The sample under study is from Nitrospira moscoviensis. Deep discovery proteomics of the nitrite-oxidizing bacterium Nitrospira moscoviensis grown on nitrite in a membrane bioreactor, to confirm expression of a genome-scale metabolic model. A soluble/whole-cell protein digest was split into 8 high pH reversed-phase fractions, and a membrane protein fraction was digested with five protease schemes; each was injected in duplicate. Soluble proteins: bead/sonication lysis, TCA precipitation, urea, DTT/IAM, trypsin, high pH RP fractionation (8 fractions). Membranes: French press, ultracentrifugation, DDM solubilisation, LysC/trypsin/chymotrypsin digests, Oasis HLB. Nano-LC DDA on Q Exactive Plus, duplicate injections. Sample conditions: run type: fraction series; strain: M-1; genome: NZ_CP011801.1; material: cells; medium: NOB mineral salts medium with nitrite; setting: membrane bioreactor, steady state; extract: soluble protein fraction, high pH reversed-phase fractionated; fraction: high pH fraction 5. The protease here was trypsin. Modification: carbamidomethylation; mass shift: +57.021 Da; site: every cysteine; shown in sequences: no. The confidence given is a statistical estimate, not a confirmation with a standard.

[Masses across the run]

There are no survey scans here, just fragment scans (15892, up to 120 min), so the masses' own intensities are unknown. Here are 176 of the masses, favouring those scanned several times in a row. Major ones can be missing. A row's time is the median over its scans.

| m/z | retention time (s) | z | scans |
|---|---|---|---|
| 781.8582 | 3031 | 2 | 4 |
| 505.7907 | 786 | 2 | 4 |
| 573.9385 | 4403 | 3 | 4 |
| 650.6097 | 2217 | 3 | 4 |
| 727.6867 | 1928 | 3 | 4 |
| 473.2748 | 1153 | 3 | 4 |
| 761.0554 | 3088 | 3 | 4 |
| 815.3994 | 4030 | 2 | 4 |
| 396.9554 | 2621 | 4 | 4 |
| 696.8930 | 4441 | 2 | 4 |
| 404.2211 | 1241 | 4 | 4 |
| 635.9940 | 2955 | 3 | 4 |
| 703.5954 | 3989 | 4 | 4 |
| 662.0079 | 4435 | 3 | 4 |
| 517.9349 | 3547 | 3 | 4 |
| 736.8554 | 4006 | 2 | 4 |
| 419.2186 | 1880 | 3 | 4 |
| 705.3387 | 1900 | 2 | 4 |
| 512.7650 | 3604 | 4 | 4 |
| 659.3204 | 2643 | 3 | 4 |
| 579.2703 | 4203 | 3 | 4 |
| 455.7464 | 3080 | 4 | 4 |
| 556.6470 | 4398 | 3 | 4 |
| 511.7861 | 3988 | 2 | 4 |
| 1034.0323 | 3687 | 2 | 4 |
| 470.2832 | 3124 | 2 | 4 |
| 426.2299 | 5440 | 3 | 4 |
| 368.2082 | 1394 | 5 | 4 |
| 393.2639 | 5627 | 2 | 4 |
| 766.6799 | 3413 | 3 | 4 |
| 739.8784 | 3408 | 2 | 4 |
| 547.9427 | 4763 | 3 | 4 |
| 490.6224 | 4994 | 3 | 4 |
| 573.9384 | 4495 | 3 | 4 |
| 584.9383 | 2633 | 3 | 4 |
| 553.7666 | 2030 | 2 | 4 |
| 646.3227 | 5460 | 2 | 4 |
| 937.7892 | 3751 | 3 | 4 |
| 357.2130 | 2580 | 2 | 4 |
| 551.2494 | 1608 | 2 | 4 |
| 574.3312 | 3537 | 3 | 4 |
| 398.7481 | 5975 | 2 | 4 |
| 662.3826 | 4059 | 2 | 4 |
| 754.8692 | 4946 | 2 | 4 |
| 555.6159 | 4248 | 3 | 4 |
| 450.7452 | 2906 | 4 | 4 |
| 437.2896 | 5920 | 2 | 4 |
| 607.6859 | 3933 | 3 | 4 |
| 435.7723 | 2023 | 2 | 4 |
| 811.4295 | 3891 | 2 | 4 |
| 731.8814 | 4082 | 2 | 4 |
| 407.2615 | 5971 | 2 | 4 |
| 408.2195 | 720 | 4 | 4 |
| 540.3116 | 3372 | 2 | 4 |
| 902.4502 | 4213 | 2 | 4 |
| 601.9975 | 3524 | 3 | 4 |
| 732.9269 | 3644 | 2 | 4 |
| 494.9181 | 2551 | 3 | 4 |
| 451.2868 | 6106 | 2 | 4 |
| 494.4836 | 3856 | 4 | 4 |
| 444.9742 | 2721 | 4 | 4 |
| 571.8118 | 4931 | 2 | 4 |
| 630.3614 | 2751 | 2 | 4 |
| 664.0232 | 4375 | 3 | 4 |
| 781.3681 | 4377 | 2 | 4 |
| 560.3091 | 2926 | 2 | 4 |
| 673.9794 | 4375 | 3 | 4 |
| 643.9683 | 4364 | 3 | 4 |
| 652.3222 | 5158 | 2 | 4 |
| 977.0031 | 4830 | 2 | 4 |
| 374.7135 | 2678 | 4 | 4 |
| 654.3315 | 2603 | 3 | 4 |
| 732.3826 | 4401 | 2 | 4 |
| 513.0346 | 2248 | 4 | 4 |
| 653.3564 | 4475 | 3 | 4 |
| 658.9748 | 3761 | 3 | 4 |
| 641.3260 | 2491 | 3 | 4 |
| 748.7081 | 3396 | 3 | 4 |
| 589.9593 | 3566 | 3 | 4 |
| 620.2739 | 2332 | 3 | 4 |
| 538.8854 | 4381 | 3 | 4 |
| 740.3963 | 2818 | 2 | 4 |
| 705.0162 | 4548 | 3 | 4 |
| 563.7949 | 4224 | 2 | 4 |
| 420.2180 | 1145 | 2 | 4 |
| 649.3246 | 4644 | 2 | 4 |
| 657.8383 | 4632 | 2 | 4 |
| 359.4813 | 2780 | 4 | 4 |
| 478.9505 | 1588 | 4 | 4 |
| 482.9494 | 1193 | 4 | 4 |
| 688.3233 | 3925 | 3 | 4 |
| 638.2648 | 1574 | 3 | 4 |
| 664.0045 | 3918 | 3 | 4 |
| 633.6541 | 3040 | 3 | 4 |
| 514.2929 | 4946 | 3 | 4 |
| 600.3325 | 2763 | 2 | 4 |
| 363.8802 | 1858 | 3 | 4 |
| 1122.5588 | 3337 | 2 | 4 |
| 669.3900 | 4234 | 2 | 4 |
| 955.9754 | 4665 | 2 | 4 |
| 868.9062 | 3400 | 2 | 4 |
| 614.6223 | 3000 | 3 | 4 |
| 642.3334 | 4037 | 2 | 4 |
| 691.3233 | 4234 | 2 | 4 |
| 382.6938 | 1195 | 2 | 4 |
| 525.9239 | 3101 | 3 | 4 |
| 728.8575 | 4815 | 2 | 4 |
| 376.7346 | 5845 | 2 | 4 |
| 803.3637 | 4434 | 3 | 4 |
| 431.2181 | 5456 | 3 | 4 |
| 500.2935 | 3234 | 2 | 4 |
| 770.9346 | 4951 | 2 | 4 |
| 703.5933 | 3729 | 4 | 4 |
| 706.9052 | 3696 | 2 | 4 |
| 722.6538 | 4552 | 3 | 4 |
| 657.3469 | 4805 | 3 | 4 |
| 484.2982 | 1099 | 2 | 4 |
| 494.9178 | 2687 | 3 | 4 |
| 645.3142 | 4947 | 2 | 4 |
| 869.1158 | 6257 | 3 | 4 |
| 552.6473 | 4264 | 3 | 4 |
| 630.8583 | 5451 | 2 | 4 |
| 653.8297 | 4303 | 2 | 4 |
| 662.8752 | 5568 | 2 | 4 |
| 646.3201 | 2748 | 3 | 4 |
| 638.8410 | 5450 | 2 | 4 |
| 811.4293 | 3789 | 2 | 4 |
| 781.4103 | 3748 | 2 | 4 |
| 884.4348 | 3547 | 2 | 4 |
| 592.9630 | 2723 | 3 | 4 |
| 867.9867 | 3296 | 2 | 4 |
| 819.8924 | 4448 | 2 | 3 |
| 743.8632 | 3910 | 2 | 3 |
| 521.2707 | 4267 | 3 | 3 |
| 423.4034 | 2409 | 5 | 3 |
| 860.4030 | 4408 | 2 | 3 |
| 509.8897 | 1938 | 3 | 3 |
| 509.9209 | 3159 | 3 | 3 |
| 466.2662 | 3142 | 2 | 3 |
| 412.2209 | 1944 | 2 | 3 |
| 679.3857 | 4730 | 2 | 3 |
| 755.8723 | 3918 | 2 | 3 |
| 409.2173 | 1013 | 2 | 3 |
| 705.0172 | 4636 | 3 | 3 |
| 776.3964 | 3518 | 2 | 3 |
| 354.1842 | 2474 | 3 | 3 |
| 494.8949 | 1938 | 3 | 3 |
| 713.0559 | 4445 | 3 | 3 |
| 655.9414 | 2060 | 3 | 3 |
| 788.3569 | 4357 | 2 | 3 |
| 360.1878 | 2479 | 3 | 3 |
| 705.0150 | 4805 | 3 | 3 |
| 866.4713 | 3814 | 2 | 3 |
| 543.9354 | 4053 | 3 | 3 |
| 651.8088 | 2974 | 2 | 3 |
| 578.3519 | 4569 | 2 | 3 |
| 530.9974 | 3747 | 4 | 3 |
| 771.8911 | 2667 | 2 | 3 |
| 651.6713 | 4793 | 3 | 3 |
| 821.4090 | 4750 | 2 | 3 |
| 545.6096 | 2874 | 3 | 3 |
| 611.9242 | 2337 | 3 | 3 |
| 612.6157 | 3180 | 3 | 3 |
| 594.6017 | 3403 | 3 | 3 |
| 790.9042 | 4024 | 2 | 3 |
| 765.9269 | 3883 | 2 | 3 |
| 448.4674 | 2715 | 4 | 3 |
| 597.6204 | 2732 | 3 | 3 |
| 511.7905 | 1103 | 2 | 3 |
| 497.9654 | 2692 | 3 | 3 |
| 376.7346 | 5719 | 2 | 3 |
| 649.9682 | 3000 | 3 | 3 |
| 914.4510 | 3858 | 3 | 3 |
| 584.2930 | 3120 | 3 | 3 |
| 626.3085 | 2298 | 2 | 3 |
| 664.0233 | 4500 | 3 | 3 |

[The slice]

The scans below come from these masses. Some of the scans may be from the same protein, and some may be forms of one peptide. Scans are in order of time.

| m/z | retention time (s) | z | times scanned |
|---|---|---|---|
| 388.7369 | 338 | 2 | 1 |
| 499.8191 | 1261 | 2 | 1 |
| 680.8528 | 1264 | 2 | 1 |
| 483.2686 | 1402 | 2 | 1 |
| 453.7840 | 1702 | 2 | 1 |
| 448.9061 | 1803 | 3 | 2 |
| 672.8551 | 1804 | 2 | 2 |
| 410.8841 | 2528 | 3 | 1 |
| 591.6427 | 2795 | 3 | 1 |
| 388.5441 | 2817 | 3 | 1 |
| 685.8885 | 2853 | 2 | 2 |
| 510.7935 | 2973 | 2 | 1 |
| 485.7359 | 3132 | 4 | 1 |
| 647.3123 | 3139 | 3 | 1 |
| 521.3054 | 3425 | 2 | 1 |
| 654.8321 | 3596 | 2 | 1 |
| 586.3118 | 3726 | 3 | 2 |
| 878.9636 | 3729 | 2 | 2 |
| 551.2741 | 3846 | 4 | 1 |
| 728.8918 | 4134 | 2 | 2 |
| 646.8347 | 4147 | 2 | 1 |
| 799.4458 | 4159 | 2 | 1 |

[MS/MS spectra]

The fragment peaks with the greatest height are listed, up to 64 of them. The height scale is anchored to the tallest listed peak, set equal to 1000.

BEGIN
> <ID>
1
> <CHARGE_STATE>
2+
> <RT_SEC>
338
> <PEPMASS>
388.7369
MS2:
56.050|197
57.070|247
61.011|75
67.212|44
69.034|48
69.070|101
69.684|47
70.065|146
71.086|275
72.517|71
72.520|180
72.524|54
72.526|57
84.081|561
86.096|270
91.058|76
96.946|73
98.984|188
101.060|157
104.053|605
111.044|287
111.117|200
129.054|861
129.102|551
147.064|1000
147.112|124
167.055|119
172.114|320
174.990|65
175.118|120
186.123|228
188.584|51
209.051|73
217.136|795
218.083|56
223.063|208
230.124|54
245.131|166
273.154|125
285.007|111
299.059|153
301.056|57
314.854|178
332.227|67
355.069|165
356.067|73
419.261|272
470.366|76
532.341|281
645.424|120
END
Fragment assignments:
217.136 a(2)
104.053 Imm-M
84.081 Imm-K-NH3
129.102 y(1)-H2O
532.341 y(5)
419.261 y(4)
86.096 Imm-L/I
245.131 b(2)
273.154 internal SGK
147.112 y(1)
645.424 y(6)
332.227 y(3)
Matches: {"MLLSGKK": "98%"}

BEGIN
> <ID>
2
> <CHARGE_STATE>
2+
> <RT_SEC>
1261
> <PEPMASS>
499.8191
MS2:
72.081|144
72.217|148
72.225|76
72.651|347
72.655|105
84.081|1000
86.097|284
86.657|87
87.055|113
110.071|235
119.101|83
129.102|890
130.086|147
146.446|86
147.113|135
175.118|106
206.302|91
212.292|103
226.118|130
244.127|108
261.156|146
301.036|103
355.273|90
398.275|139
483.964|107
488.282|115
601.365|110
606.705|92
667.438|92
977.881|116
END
Fragment assignments:
84.081 Imm-K-NH3
129.102 y(1)-H2O
86.097 Imm-L/I
130.086 y(1)-NH3
261.156 y(2)
72.081 Imm-V
398.275 b(4)
147.113 y(1)
488.282 y(5)
87.055 Imm-N
601.365 y(6)
244.127 y(2)-NH3
Matches: {"KGLVIGVANK": "99%"}

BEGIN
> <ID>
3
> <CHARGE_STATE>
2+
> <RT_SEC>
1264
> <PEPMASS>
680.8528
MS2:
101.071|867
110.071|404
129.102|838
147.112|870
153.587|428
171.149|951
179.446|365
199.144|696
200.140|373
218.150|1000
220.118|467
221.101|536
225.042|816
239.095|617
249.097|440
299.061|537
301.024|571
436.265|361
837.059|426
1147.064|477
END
Fragment assignments:
218.150 y(2)
171.149 a(2)
147.112 y(1)
101.071 Imm-Q
129.102 y(1)-H2O
199.144 b(2)
110.071 Imm-H
200.140 y(2)-H2O
Matches: {"VVQHYNVM[Oxidation]GVAK": "90%"}

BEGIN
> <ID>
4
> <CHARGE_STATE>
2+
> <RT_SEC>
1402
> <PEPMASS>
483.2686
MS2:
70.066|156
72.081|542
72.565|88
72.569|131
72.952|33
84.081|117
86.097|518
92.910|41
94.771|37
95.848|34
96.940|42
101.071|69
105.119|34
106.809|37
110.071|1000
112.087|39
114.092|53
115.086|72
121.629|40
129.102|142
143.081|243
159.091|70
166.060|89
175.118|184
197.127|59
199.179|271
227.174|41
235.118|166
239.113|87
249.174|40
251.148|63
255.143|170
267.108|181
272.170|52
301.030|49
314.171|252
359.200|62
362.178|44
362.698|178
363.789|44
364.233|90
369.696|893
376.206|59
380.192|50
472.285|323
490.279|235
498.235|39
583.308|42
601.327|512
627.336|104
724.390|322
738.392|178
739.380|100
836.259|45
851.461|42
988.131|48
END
Fragment assignments:
110.071 Imm-H
72.081 Imm-V
86.097 Imm-L/I
724.390 y(6)
314.171 y(5)++
143.081 b(2)
490.279 y(4)
175.118 y(1)
362.698 y(6)++
235.118 internal PH
70.066 Imm-P
627.336 y(5)
115.086 a(2)
197.127 internal VP
112.087 Imm-R-NH3
Matches: {"AAVPHMLAR": "99%"}

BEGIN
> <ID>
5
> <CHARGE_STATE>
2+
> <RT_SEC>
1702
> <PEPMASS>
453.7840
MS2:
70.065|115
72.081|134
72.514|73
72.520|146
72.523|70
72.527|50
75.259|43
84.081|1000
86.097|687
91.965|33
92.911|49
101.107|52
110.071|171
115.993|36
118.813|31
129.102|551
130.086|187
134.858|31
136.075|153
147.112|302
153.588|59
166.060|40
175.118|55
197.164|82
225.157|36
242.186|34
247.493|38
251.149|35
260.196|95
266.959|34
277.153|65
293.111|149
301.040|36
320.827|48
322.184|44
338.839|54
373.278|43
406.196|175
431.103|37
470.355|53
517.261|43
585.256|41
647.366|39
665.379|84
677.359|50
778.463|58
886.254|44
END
Fragment assignments:
84.081 Imm-K-NH3
86.097 Imm-L/I
129.102 y(1)-H2O
147.112 y(1)
130.086 y(1)-NH3
406.196 internal LYE
136.075 Imm-Y
260.196 y(2)
665.379 y(5)
778.463 y(6)
101.107 a(1)
373.278 y(3)
517.261 b(4)-NH3
647.366 b(5)
225.157 b(2)-NH3
242.186 b(2)
Matches: {"KLYEIIK": "99%"}

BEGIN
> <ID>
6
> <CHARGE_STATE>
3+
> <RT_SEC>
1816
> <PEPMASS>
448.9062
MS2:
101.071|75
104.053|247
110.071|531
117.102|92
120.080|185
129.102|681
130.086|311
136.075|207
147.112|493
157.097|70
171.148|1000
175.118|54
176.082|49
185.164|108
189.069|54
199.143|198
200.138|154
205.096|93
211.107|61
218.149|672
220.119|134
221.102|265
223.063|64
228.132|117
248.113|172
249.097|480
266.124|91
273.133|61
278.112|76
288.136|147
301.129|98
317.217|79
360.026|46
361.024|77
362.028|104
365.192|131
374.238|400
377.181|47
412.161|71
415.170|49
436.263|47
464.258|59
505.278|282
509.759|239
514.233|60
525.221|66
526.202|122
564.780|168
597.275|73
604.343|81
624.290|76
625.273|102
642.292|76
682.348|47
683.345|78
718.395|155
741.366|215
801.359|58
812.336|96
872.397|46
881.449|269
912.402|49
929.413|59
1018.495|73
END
Compared with scan 3, this peptide measures about 15.99 Da lighter. Shared peaks include scan 3's b(2), y(1) and y(2).
Fragment assignments:
171.148 a(2)
129.102 y(1)-H2O
218.149 y(2)
110.071 Imm-H
147.112 y(1)
374.238 y(4)
130.086 y(1)-NH3
505.278 y(5)
881.449 y(8)
104.053 Imm-M
509.759 y(9)++
741.366 b(6)
136.075 Imm-Y
199.143 b(2)
718.395 y(7)
200.138 y(2)-H2O
288.136 internal VMG
365.192 internal VQH
228.132 internal VQ
301.129 internal HY
266.124 internal QH
604.343 y(6)
317.217 y(3)
278.112 internal YN
101.071 Imm-Q
1018.495 y(9)
157.097 internal GV
273.133 internal HY-CO
464.258 b(4)
189.069 internal MG
415.170 internal HYN
436.263 a(4)
377.181 internal YNV
Matches: {"VVQHYNVMGVAK": "99%"}

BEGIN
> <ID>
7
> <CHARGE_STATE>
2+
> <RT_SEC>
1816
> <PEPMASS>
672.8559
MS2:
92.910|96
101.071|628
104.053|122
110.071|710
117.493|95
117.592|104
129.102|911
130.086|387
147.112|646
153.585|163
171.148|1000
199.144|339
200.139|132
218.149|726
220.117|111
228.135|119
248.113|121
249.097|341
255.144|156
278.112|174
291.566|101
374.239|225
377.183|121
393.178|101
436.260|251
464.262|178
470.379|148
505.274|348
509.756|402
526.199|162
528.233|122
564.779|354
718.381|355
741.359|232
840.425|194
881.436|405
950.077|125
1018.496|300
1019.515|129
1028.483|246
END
The same neutral mass as scan 6, in a different charge state and at about the same time. Recurring here: that scan's y(1), y(2), y(4), y(5), y(7), y(8), y(9) and y(9)++.
Fragment assignments:
171.148 a(2)
129.102 y(1)-H2O
218.149 y(2)
110.071 Imm-H
147.112 y(1)
101.071 Imm-Q
881.436 y(8)
509.756 y(9)++
130.086 y(1)-NH3
718.381 y(7)
505.274 y(5)
199.144 b(2)
1018.496 y(9)
436.260 a(4)
1028.483 b(9)
741.359 b(6)
374.239 y(4)
840.425 b(7)
464.262 b(4)
278.112 internal YN
200.139 y(2)-H2O
104.053 Imm-M
Matches: {"VVQHYNVMGVAK": "99%"}

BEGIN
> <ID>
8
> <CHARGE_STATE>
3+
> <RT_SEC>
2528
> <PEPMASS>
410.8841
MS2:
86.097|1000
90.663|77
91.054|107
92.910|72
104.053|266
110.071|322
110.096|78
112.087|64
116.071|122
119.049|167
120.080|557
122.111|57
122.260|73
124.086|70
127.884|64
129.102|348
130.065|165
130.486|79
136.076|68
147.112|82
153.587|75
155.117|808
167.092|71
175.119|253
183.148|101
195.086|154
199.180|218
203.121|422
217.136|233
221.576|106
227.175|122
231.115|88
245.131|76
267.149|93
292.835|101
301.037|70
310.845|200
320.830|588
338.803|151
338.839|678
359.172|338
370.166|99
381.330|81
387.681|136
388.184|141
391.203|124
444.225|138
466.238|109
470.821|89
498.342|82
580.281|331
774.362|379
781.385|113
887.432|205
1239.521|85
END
Fragment assignments:
86.097 Imm-L/I
203.121 a(2)
774.362 y(6)
359.172 y(5)++
580.281 y(4)
110.071 Imm-H
104.053 Imm-M
175.119 y(1)
887.432 y(7)
444.225 y(7)++
387.681 y(6)++
466.238 y(3)
231.115 b(2)
136.076 Imm-Y
112.087 Imm-R-NH3
Matches: {"VMILGHNYQR": "99%"}

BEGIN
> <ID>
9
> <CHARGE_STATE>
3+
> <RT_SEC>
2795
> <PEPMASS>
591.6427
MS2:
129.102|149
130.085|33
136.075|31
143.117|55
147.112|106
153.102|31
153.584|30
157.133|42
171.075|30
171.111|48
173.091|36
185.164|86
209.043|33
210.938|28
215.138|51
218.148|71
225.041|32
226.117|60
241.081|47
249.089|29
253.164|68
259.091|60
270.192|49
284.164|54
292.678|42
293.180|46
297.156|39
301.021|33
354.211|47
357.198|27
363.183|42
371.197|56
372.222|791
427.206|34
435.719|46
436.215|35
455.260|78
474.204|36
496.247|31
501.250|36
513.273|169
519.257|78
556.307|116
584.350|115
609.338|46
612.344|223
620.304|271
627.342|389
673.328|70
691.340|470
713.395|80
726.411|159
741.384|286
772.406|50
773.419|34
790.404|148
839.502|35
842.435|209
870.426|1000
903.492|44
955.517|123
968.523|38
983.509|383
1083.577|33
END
Fragment assignments:
870.426 b(7)
372.222 y(4)
691.340 y(7)
627.342 y(7)-CH4SO
983.509 b(8)
741.384 b(6)
620.304 y(6)
612.344 b(5)
842.435 a(7)
513.273 b(4)
726.411 y(8)-CH4SO
129.102 y(1)-H2O
790.404 y(8)
955.517 a(8)
556.307 y(6)-CH4SO
584.350 a(5)
147.112 y(1)
713.395 a(6)
455.260 y(5)-CH4SO
519.257 y(5)
218.148 y(2)
673.328 y(7)-H2O
253.164 b(2)-NH3
226.117 internal PGA
259.091 internal EE
371.197 b(6)++
143.117 internal VA-CO
270.192 b(2)
171.111 internal VA
354.211 y(4)-H2O
241.081 internal EE-H2O
435.719 b(7)++
903.492 y(9)
173.091 internal AT
427.206 b(7)-NH3++
130.085 y(1)-NH3
496.247 b(4)-NH3
249.089 internal TM[Oxidation]
Matches: {"LRENVEELVATM[Oxidation]PGAK": "99%"}

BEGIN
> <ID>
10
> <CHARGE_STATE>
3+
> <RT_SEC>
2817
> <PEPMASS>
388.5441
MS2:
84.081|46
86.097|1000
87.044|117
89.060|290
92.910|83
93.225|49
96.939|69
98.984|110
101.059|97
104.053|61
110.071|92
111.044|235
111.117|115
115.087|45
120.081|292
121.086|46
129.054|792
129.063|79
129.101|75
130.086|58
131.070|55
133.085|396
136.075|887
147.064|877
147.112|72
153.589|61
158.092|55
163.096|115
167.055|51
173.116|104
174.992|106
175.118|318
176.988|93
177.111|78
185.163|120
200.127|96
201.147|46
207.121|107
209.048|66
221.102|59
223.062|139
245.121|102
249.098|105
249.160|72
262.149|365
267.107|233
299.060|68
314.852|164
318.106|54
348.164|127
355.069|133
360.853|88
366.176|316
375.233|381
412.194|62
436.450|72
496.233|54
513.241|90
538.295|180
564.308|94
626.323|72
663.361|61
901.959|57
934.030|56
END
Fragment assignments:
86.097 Imm-L/I
136.075 Imm-Y
375.233 y(3)
262.149 y(2)
175.118 y(1)
366.176 b(3)
120.081 Imm-F
267.107 b(2)
538.295 y(4)
348.164 b(3)-H2O
249.098 b(2)-H2O
245.121 y(2)-NH3
110.071 Imm-H
513.241 b(4)
626.323 b(5)
158.092 y(1)-NH3
Matches: {"EHVFLYISR": "99%"}

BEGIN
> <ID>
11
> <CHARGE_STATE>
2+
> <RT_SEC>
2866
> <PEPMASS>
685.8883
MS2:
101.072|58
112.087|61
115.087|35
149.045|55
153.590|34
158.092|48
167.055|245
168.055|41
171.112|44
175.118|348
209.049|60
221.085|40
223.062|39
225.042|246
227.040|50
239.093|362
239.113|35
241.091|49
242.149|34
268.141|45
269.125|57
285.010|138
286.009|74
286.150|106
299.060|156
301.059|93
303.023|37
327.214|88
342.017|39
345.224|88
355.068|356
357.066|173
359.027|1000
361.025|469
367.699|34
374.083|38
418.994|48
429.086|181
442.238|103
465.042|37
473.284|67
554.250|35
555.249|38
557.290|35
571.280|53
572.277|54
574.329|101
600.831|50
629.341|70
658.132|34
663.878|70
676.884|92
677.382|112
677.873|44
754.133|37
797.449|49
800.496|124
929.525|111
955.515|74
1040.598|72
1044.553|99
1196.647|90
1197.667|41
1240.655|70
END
Fragment assignments:
175.118 y(1)
800.496 y(7)
677.382 precursor-NH3++
929.525 y(8)
286.150 y(2)-NH3
442.238 b(4)
574.329 y(5)
1044.553 y(9)
676.884 precursor-H2O++
1196.647 b(11)
327.214 b(3)
955.515 b(9)
629.341 y(11)++
1240.655 y(11)-NH3
473.284 y(4)
112.087 Imm-R-NH3
101.072 Imm-Q
571.280 b(5)
600.831 y(10)++
797.449 b(7)
158.092 y(1)-NH3
171.112 b(2)
554.250 b(5)-NH3
557.290 y(5)-NH3
Matches: {"IGRDELLTGLQR": "99%"}

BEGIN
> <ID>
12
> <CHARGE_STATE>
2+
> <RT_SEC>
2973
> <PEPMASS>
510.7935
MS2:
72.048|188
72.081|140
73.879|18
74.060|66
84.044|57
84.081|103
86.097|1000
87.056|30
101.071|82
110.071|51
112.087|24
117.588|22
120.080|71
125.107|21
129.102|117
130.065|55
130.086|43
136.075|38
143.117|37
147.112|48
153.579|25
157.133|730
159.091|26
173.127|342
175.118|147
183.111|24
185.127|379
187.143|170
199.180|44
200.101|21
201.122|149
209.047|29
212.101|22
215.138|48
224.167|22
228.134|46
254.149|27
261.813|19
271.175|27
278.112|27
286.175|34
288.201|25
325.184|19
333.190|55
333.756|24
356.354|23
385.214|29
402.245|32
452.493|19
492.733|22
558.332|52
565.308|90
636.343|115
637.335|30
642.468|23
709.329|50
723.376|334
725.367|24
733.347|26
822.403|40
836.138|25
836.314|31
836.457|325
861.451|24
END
Fragment assignments:
86.097 Imm-L/I
157.133 a(2)
185.127 b(2)
173.127 internal LS-CO
723.376 y(6)
836.457 y(7)
201.122 internal LS
175.118 y(1)
636.343 y(5)
565.308 y(4)
228.134 internal NL
136.075 Imm-Y
402.245 y(3)
87.056 Imm-N
385.214 y(3)-NH3
278.112 internal YN
271.175 y(2)-NH3
288.201 y(2)
112.087 Imm-R-NH3
183.111 internal LS-H2O
Matches: {"AILSAYNLR": "99%"}

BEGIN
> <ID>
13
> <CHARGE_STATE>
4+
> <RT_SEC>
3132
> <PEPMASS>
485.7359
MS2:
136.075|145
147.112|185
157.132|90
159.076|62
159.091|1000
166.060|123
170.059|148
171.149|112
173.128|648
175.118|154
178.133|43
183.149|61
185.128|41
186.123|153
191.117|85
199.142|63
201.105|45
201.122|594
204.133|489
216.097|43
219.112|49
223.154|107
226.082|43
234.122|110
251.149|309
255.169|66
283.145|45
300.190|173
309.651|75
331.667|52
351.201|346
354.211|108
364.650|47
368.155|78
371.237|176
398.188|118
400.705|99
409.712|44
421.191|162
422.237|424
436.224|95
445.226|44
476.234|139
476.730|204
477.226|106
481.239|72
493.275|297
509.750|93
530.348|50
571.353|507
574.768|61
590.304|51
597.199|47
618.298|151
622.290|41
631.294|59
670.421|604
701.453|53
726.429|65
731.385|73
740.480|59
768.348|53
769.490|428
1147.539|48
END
Fragment assignments:
159.091 Imm-W
173.128 internal LS-CO
201.122 internal LS
204.133 y(2)
422.237 y(4)
351.201 y(3)
251.149 b(2)
493.275 y(5)
147.112 y(1)
421.191 b(11)+++
186.123 y(2)-H2O
618.298 b(5)
223.154 a(2)
400.705 b(7)-H2O++
436.224 b(8)-H2O++
509.750 b(9)++
191.117 internal AF-CO
368.155 internal HTE
309.651 b(5)++
731.385 b(6)
481.239 b(4)
159.076 internal SA
631.294 b(11)++
331.667 y(6)-NH3++
590.304 a(5)
219.112 internal AF
1147.539 b(10)
445.226 b(8)++
409.712 b(7)++
622.290 b(11)-H2O++
Matches: {"LHTEHLSAEENWAAFGK": "99%"}

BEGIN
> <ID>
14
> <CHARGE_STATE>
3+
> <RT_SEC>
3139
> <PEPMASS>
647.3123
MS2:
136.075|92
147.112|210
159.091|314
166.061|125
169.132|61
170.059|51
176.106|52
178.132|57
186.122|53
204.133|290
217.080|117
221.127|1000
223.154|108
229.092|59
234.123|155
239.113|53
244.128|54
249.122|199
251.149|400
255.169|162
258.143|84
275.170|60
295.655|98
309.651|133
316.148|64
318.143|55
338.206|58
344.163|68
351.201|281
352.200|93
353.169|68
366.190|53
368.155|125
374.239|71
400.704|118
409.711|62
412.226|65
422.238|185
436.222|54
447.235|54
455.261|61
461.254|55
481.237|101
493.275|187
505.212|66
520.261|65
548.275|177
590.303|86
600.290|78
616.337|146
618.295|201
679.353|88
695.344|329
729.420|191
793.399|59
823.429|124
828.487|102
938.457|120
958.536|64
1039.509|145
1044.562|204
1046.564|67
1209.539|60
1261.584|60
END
Same neutral mass as scan 13, at another charge and at about the same time. The peaks in common include scan 13's b(5), b(5)++, b(7)++, y(1), y(2), y(3), y(4) and y(5).
Fragment assignments:
251.149 b(2)
159.091 Imm-W
204.133 y(2)
351.201 y(3)
147.112 y(1)
618.295 b(5)
493.275 y(5)
422.238 y(4)
309.651 b(5)++
368.155 internal HTE
400.704 b(7)-H2O++
223.154 a(2)
481.237 b(4)
352.200 b(3)
679.353 y(6)
590.303 a(5)
600.290 b(5)-H2O
505.212 internal HTEH
409.711 b(7)++
1209.539 y(11)
1261.584 b(11)
793.399 y(7)
436.222 b(8)-H2O++
366.190 b(6)++
186.122 y(2)-H2O
176.106 y(3)++
Matches: {"LHTEHLSAEENWAAFGK": "99%"}
Apparently also in the isolation window: TFSEVLNQVQK (2+, m/z 646.84): b(2) 249.122, y(2) 275.170, y(3) 374.239, y(5) 616.337, y(6) 729.420, y(7) 828.487, y(9) 1044.562

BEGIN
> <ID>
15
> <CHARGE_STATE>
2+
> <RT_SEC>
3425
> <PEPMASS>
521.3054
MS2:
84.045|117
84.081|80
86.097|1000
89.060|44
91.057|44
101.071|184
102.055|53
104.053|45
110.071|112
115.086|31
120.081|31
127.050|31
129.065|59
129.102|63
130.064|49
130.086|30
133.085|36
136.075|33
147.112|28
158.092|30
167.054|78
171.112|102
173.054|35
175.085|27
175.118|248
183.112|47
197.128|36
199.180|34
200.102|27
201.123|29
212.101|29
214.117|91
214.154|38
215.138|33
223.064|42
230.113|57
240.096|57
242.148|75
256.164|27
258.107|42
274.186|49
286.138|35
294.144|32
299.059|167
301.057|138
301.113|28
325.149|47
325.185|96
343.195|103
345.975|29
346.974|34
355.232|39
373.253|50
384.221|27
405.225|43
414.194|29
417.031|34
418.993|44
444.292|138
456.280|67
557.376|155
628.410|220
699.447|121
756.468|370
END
Fragment assignments:
86.097 Imm-L/I
756.468 y(8)
175.118 y(1)
628.410 y(6)
101.071 internal GA-CO
557.376 y(5)
444.292 y(4)
699.447 y(7)
171.112 internal LG
242.148 internal LGA
129.065 internal GA
373.253 y(3)
274.186 y(2)
325.149 b(4)-H2O
355.232 internal ALAV
286.138 b(3)
173.054 b(2)
158.092 y(1)-NH3
414.194 b(5)
256.164 internal AAL
200.102 internal GAA
Matches: {"GDLGAALAVVR": "99%"}

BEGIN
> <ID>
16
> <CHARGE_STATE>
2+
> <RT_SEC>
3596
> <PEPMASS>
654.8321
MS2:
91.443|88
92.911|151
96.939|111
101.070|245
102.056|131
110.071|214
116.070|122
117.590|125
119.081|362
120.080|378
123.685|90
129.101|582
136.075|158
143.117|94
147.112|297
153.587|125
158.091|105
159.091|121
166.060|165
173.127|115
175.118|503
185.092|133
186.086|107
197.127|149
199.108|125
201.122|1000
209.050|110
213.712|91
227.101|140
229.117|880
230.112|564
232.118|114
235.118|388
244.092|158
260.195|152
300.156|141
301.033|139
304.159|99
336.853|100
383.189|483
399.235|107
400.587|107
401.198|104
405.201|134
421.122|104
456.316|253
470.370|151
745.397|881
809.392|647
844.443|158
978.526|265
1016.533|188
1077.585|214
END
Fragment assignments:
201.122 a(2)
745.397 y(6)-CH4SO
229.117 b(2)
809.392 y(6)
175.118 y(1)
383.189 b(4)-H2O
136.075 Imm-Y
300.156 b(3)
405.201 y(6)++
158.091 y(1)-NH3
401.198 b(4)
Matches: {"DIATVPNLM[Oxidation]YR": "99%"}

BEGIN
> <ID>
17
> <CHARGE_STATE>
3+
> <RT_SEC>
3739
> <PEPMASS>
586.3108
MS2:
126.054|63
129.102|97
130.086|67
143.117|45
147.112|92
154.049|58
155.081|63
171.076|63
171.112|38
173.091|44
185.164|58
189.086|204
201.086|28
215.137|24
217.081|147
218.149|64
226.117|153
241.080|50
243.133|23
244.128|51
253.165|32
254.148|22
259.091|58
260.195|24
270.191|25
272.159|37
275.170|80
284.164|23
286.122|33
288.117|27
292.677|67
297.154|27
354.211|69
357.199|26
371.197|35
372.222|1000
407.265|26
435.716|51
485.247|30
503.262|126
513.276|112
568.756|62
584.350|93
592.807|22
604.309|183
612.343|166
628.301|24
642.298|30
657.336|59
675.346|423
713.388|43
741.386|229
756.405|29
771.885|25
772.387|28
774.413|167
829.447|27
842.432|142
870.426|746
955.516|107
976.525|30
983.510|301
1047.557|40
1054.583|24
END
Relative to scan 9, this peptide measures about 16.00 Da lighter. Shared peaks include that scan's b(6), b(6)++, b(7), b(7)++, b(8), y(1), y(2) and y(4). Shifted by that mass: that scan's y(5) to 503.262, y(6) to 604.309, y(7) to 675.346, y(8) to 774.413.
Fragment assignments:
372.222 y(4)
870.426 b(7)
675.346 y(7)
983.510 b(8)
741.386 b(6)
604.309 y(6)
774.413 y(8)
612.343 b(5)
226.117 internal PGA
842.432 a(7)
503.262 y(5)
513.276 b(4)
955.516 a(8)
129.102 y(1)-H2O
584.350 a(5)
147.112 y(1)
275.170 y(3)
354.211 y(4)-H2O
130.086 y(1)-NH3
218.149 y(2)
155.081 internal PG
657.336 y(7)-H2O
259.091 internal EE
435.716 b(7)++
241.080 internal EE-H2O
143.117 internal VA-CO
173.091 internal AT
713.388 a(6)
171.112 internal VA
272.159 internal VAT
371.197 b(6)++
286.122 internal MPG
253.165 b(2)-NH3
756.405 y(8)-H2O
270.191 b(2)
215.137 internal EL-CO
243.133 internal EL
254.148 internal VAT-H2O
Matches: {"LRENVEELVATMPGAK": "99%"}

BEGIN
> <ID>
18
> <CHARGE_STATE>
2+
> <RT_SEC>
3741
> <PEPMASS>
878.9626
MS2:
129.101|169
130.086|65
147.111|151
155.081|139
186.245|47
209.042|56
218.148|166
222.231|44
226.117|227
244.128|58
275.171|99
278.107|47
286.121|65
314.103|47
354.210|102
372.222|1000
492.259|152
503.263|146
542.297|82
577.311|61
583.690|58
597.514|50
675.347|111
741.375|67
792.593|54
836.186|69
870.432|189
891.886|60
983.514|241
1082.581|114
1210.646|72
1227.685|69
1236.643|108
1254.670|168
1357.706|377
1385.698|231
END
The same neutral mass as scan 17, at another charge and at about the same time. Shared peaks include scan 17's b(7), b(8), y(1), y(2), y(3), y(4), y(5) and y(7).
Fragment assignments:
372.222 y(4)
1357.706 a(12)
983.514 b(8)
1385.698 b(12)
226.117 internal PGA
870.432 b(7)
129.101 y(1)-H2O
1254.670 b(11)
218.148 y(2)
492.259 b(8)++
147.111 y(1)
503.263 y(5)
155.081 internal PG
1082.581 b(9)
675.347 y(7)
1236.643 b(11)-H2O
354.210 y(4)-H2O
275.171 y(3)
741.375 b(6)
286.121 internal MPG
130.086 y(1)-NH3
577.311 b(10)++
Matches: {"LRENVEELVATMPGAK": "99%"}

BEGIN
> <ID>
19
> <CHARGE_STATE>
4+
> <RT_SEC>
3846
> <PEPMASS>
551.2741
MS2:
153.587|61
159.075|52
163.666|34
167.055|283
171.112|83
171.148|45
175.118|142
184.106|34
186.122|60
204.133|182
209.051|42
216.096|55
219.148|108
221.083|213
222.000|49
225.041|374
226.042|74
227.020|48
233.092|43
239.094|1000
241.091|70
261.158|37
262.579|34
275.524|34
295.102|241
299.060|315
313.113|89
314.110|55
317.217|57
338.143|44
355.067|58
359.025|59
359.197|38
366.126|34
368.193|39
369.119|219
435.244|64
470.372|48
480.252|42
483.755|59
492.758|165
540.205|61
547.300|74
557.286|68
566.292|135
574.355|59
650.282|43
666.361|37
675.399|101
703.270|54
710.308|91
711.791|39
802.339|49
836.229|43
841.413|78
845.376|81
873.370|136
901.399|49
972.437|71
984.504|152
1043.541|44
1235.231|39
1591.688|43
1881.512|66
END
Fragment assignments:
204.133 y(2)
492.758 y(10)++
984.504 y(10)
873.370 b(8)
566.292 y(11)++
675.399 y(7)
710.308 b(7)
171.112 b(2)
845.376 a(8)
972.437 b(9)
557.286 y(11)-H2O++
435.244 y(9)++
186.122 y(2)-H2O
483.755 y(10)-H2O++
574.355 y(6)
317.217 y(3)
338.143 internal AEH
366.126 internal SDY
Matches: {"GLAEHSDYVVFN[Deamidated]GHTGSLLGK": "90%"}

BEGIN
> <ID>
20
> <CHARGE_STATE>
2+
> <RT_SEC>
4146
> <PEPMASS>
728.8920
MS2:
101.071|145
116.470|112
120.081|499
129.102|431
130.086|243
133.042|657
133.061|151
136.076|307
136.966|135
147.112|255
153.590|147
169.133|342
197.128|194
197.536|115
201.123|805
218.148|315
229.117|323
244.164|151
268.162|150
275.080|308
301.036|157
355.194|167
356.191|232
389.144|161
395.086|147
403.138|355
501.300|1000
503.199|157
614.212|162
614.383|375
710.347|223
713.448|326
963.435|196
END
Fragment assignments:
501.300 y(5)
201.123 a(2)
133.042 Imm-C(cam)
129.102 y(1)-H2O
614.383 y(6)
403.138 internal CNQ
713.448 y(7)
229.117 b(2)
218.148 y(2)
275.080 internal CN
147.112 y(1)
130.086 y(1)-NH3
356.191 internal NQL
355.194 internal PSVA
614.212 b(5)-NH3
389.144 b(3)
101.071 Imm-Q
Matches: {"DICNQLVLPSVAK": "99%"}

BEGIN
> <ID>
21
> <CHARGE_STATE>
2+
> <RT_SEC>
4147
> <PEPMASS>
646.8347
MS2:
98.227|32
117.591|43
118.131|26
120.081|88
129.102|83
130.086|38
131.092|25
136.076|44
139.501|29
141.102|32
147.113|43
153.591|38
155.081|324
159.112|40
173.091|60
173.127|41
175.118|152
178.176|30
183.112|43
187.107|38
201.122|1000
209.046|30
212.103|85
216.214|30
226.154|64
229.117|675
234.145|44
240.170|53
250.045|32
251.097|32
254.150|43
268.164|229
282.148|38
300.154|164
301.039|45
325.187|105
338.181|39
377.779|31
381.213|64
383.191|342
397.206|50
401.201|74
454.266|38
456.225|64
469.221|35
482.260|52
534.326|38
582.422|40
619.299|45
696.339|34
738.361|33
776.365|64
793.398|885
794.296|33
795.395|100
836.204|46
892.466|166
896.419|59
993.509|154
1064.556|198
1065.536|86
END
Compared with scan 16, this peptide measures about 15.99 Da lighter. The peaks in common include that scan's b(2), b(3), b(4) and y(1). Shifted by that mass, divided by the ion's charge: that scan's y(6) to 793.398, y(6)++ to 397.206.
Fragment assignments:
201.122 a(2)
793.398 y(6)
229.117 b(2)
383.191 b(4)-H2O
155.081 internal AT-H2O
1064.556 y(9)
892.466 y(7)
300.154 b(3)
993.509 y(8)
175.118 y(1)
325.187 internal PNL
212.103 internal PN
401.201 b(4)
776.365 y(6)-NH3
456.225 internal PNLM
173.091 internal AT
482.260 b(5)-H2O
397.206 y(6)++
136.076 Imm-Y
338.181 y(2)
469.221 y(3)
696.339 y(5)
Matches: {"DIATVPNLMYR": "99%"}

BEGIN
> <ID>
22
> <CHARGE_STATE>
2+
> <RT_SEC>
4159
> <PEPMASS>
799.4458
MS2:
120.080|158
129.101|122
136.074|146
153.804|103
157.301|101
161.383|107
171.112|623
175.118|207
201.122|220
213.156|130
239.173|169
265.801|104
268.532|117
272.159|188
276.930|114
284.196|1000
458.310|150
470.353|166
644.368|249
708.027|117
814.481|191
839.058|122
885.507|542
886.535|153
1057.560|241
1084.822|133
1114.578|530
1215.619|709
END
Fragment assignments:
284.196 b(3)
1215.619 y(13)
171.112 b(2)
885.507 y(9)
1114.578 y(12)
644.368 y(6)
1057.560 y(11)
201.122 internal VT
175.118 y(1)
814.481 y(8)
458.310 y(4)
Matches: {"VALVTGGN[Deamidated]AGIGEAIVR": "98%"}

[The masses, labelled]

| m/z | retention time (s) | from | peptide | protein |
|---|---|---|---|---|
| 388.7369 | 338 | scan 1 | MLLSGKK | fabI |
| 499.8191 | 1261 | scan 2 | KGLVIGVANK | fabI |
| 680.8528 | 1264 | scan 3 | VVQHYNVM[Oxidation]GVAK | fabI |
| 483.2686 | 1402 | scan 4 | AAVPHMLAR | fabG |
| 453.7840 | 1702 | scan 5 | KLYEIIK | dnaN |
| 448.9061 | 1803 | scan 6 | VVQHYNVMGVAK | fabI |
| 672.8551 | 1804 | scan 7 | VVQHYNVMGVAK | fabI |
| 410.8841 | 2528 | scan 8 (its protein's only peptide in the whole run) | VMILGHNYQR | nadA (rests on one peptide) |
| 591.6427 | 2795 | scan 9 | LRENVEELVATM[Oxidation]PGAK | fabI |
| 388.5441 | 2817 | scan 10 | EHVFLYISR | Radical SAM core domain-containing protein (A0A0K2GBA0) |
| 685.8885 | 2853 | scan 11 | IGRDELLTGLQR | dnaN |
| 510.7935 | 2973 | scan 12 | AILSAYNLR | glnEb |
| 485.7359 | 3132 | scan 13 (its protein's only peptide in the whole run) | LHTEHLSAEENWAAFGK | PTS (rests on one peptide) |
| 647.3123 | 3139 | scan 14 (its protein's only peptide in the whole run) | LHTEHLSAEENWAAFGK | PTS (rests on one peptide) |
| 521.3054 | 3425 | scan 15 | GDLGAALAVVR | glnEb |
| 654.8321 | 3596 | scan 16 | DIATVPNLM[Oxidation]YR | Radical SAM core domain-containing protein (A0A0K2GBA0) |
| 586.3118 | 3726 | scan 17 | LRENVEELVATMPGAK | fabI |
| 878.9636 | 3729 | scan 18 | LRENVEELVATMPGAK | fabI |
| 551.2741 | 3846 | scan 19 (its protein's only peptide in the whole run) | GLAEHSDYVVFN[Deamidated]GHTGSLLGK | Cu-NIR (A0A0K2G7F6) (rests on one peptide) |
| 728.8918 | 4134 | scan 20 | DICNQLVLPSVAK | Radical SAM core domain-containing protein (A0A0K2GBA0) |
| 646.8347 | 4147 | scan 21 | DIATVPNLMYR | Radical SAM core domain-containing protein (A0A0K2GBA0) |
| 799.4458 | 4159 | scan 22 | VALVTGGN[Deamidated]AGIGEAIVR | fabG |

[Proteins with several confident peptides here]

- Scans 1, 2, 3, 6, 7, 9, 17 and 18: 4 peptides of Enoyl-[acyl-carrier-protein] reductase [NADH] (fabI, A0A0K2G6S1). These scans cover residues 1-16, 43-58 and 150-161 of its 259 residues.
- Scans 4 and 22: 2 peptides of 3-oxoacyl-[acyl-carrier-protein] reductase FabG (fabG, A0A0K2G7G5). These scans cover residues 8-24 and 125-133 of its 251 residues.
- Scans 5 and 11: 2 peptides of Beta sliding clamp (dnaN, A0A0K2G663). These scans cover residues 5-16 and 73-79 of its 375 residues.
- Scans 10, 16, 20 and 21: 3 peptides of Radical SAM core domain-containing protein (NITMOv2_1729, A0A0K2GBA0). These scans cover residues 198-210, 294-304 and 594-602 of its 650 residues.
- Scans 12 and 15: 2 peptides of (Glutamate-ammonia-ligase) adenylyltransferase, subunit B (glnEb, A0A0K2G9U0). These scans cover residues 41-49 and 395-405 of its 574 residues.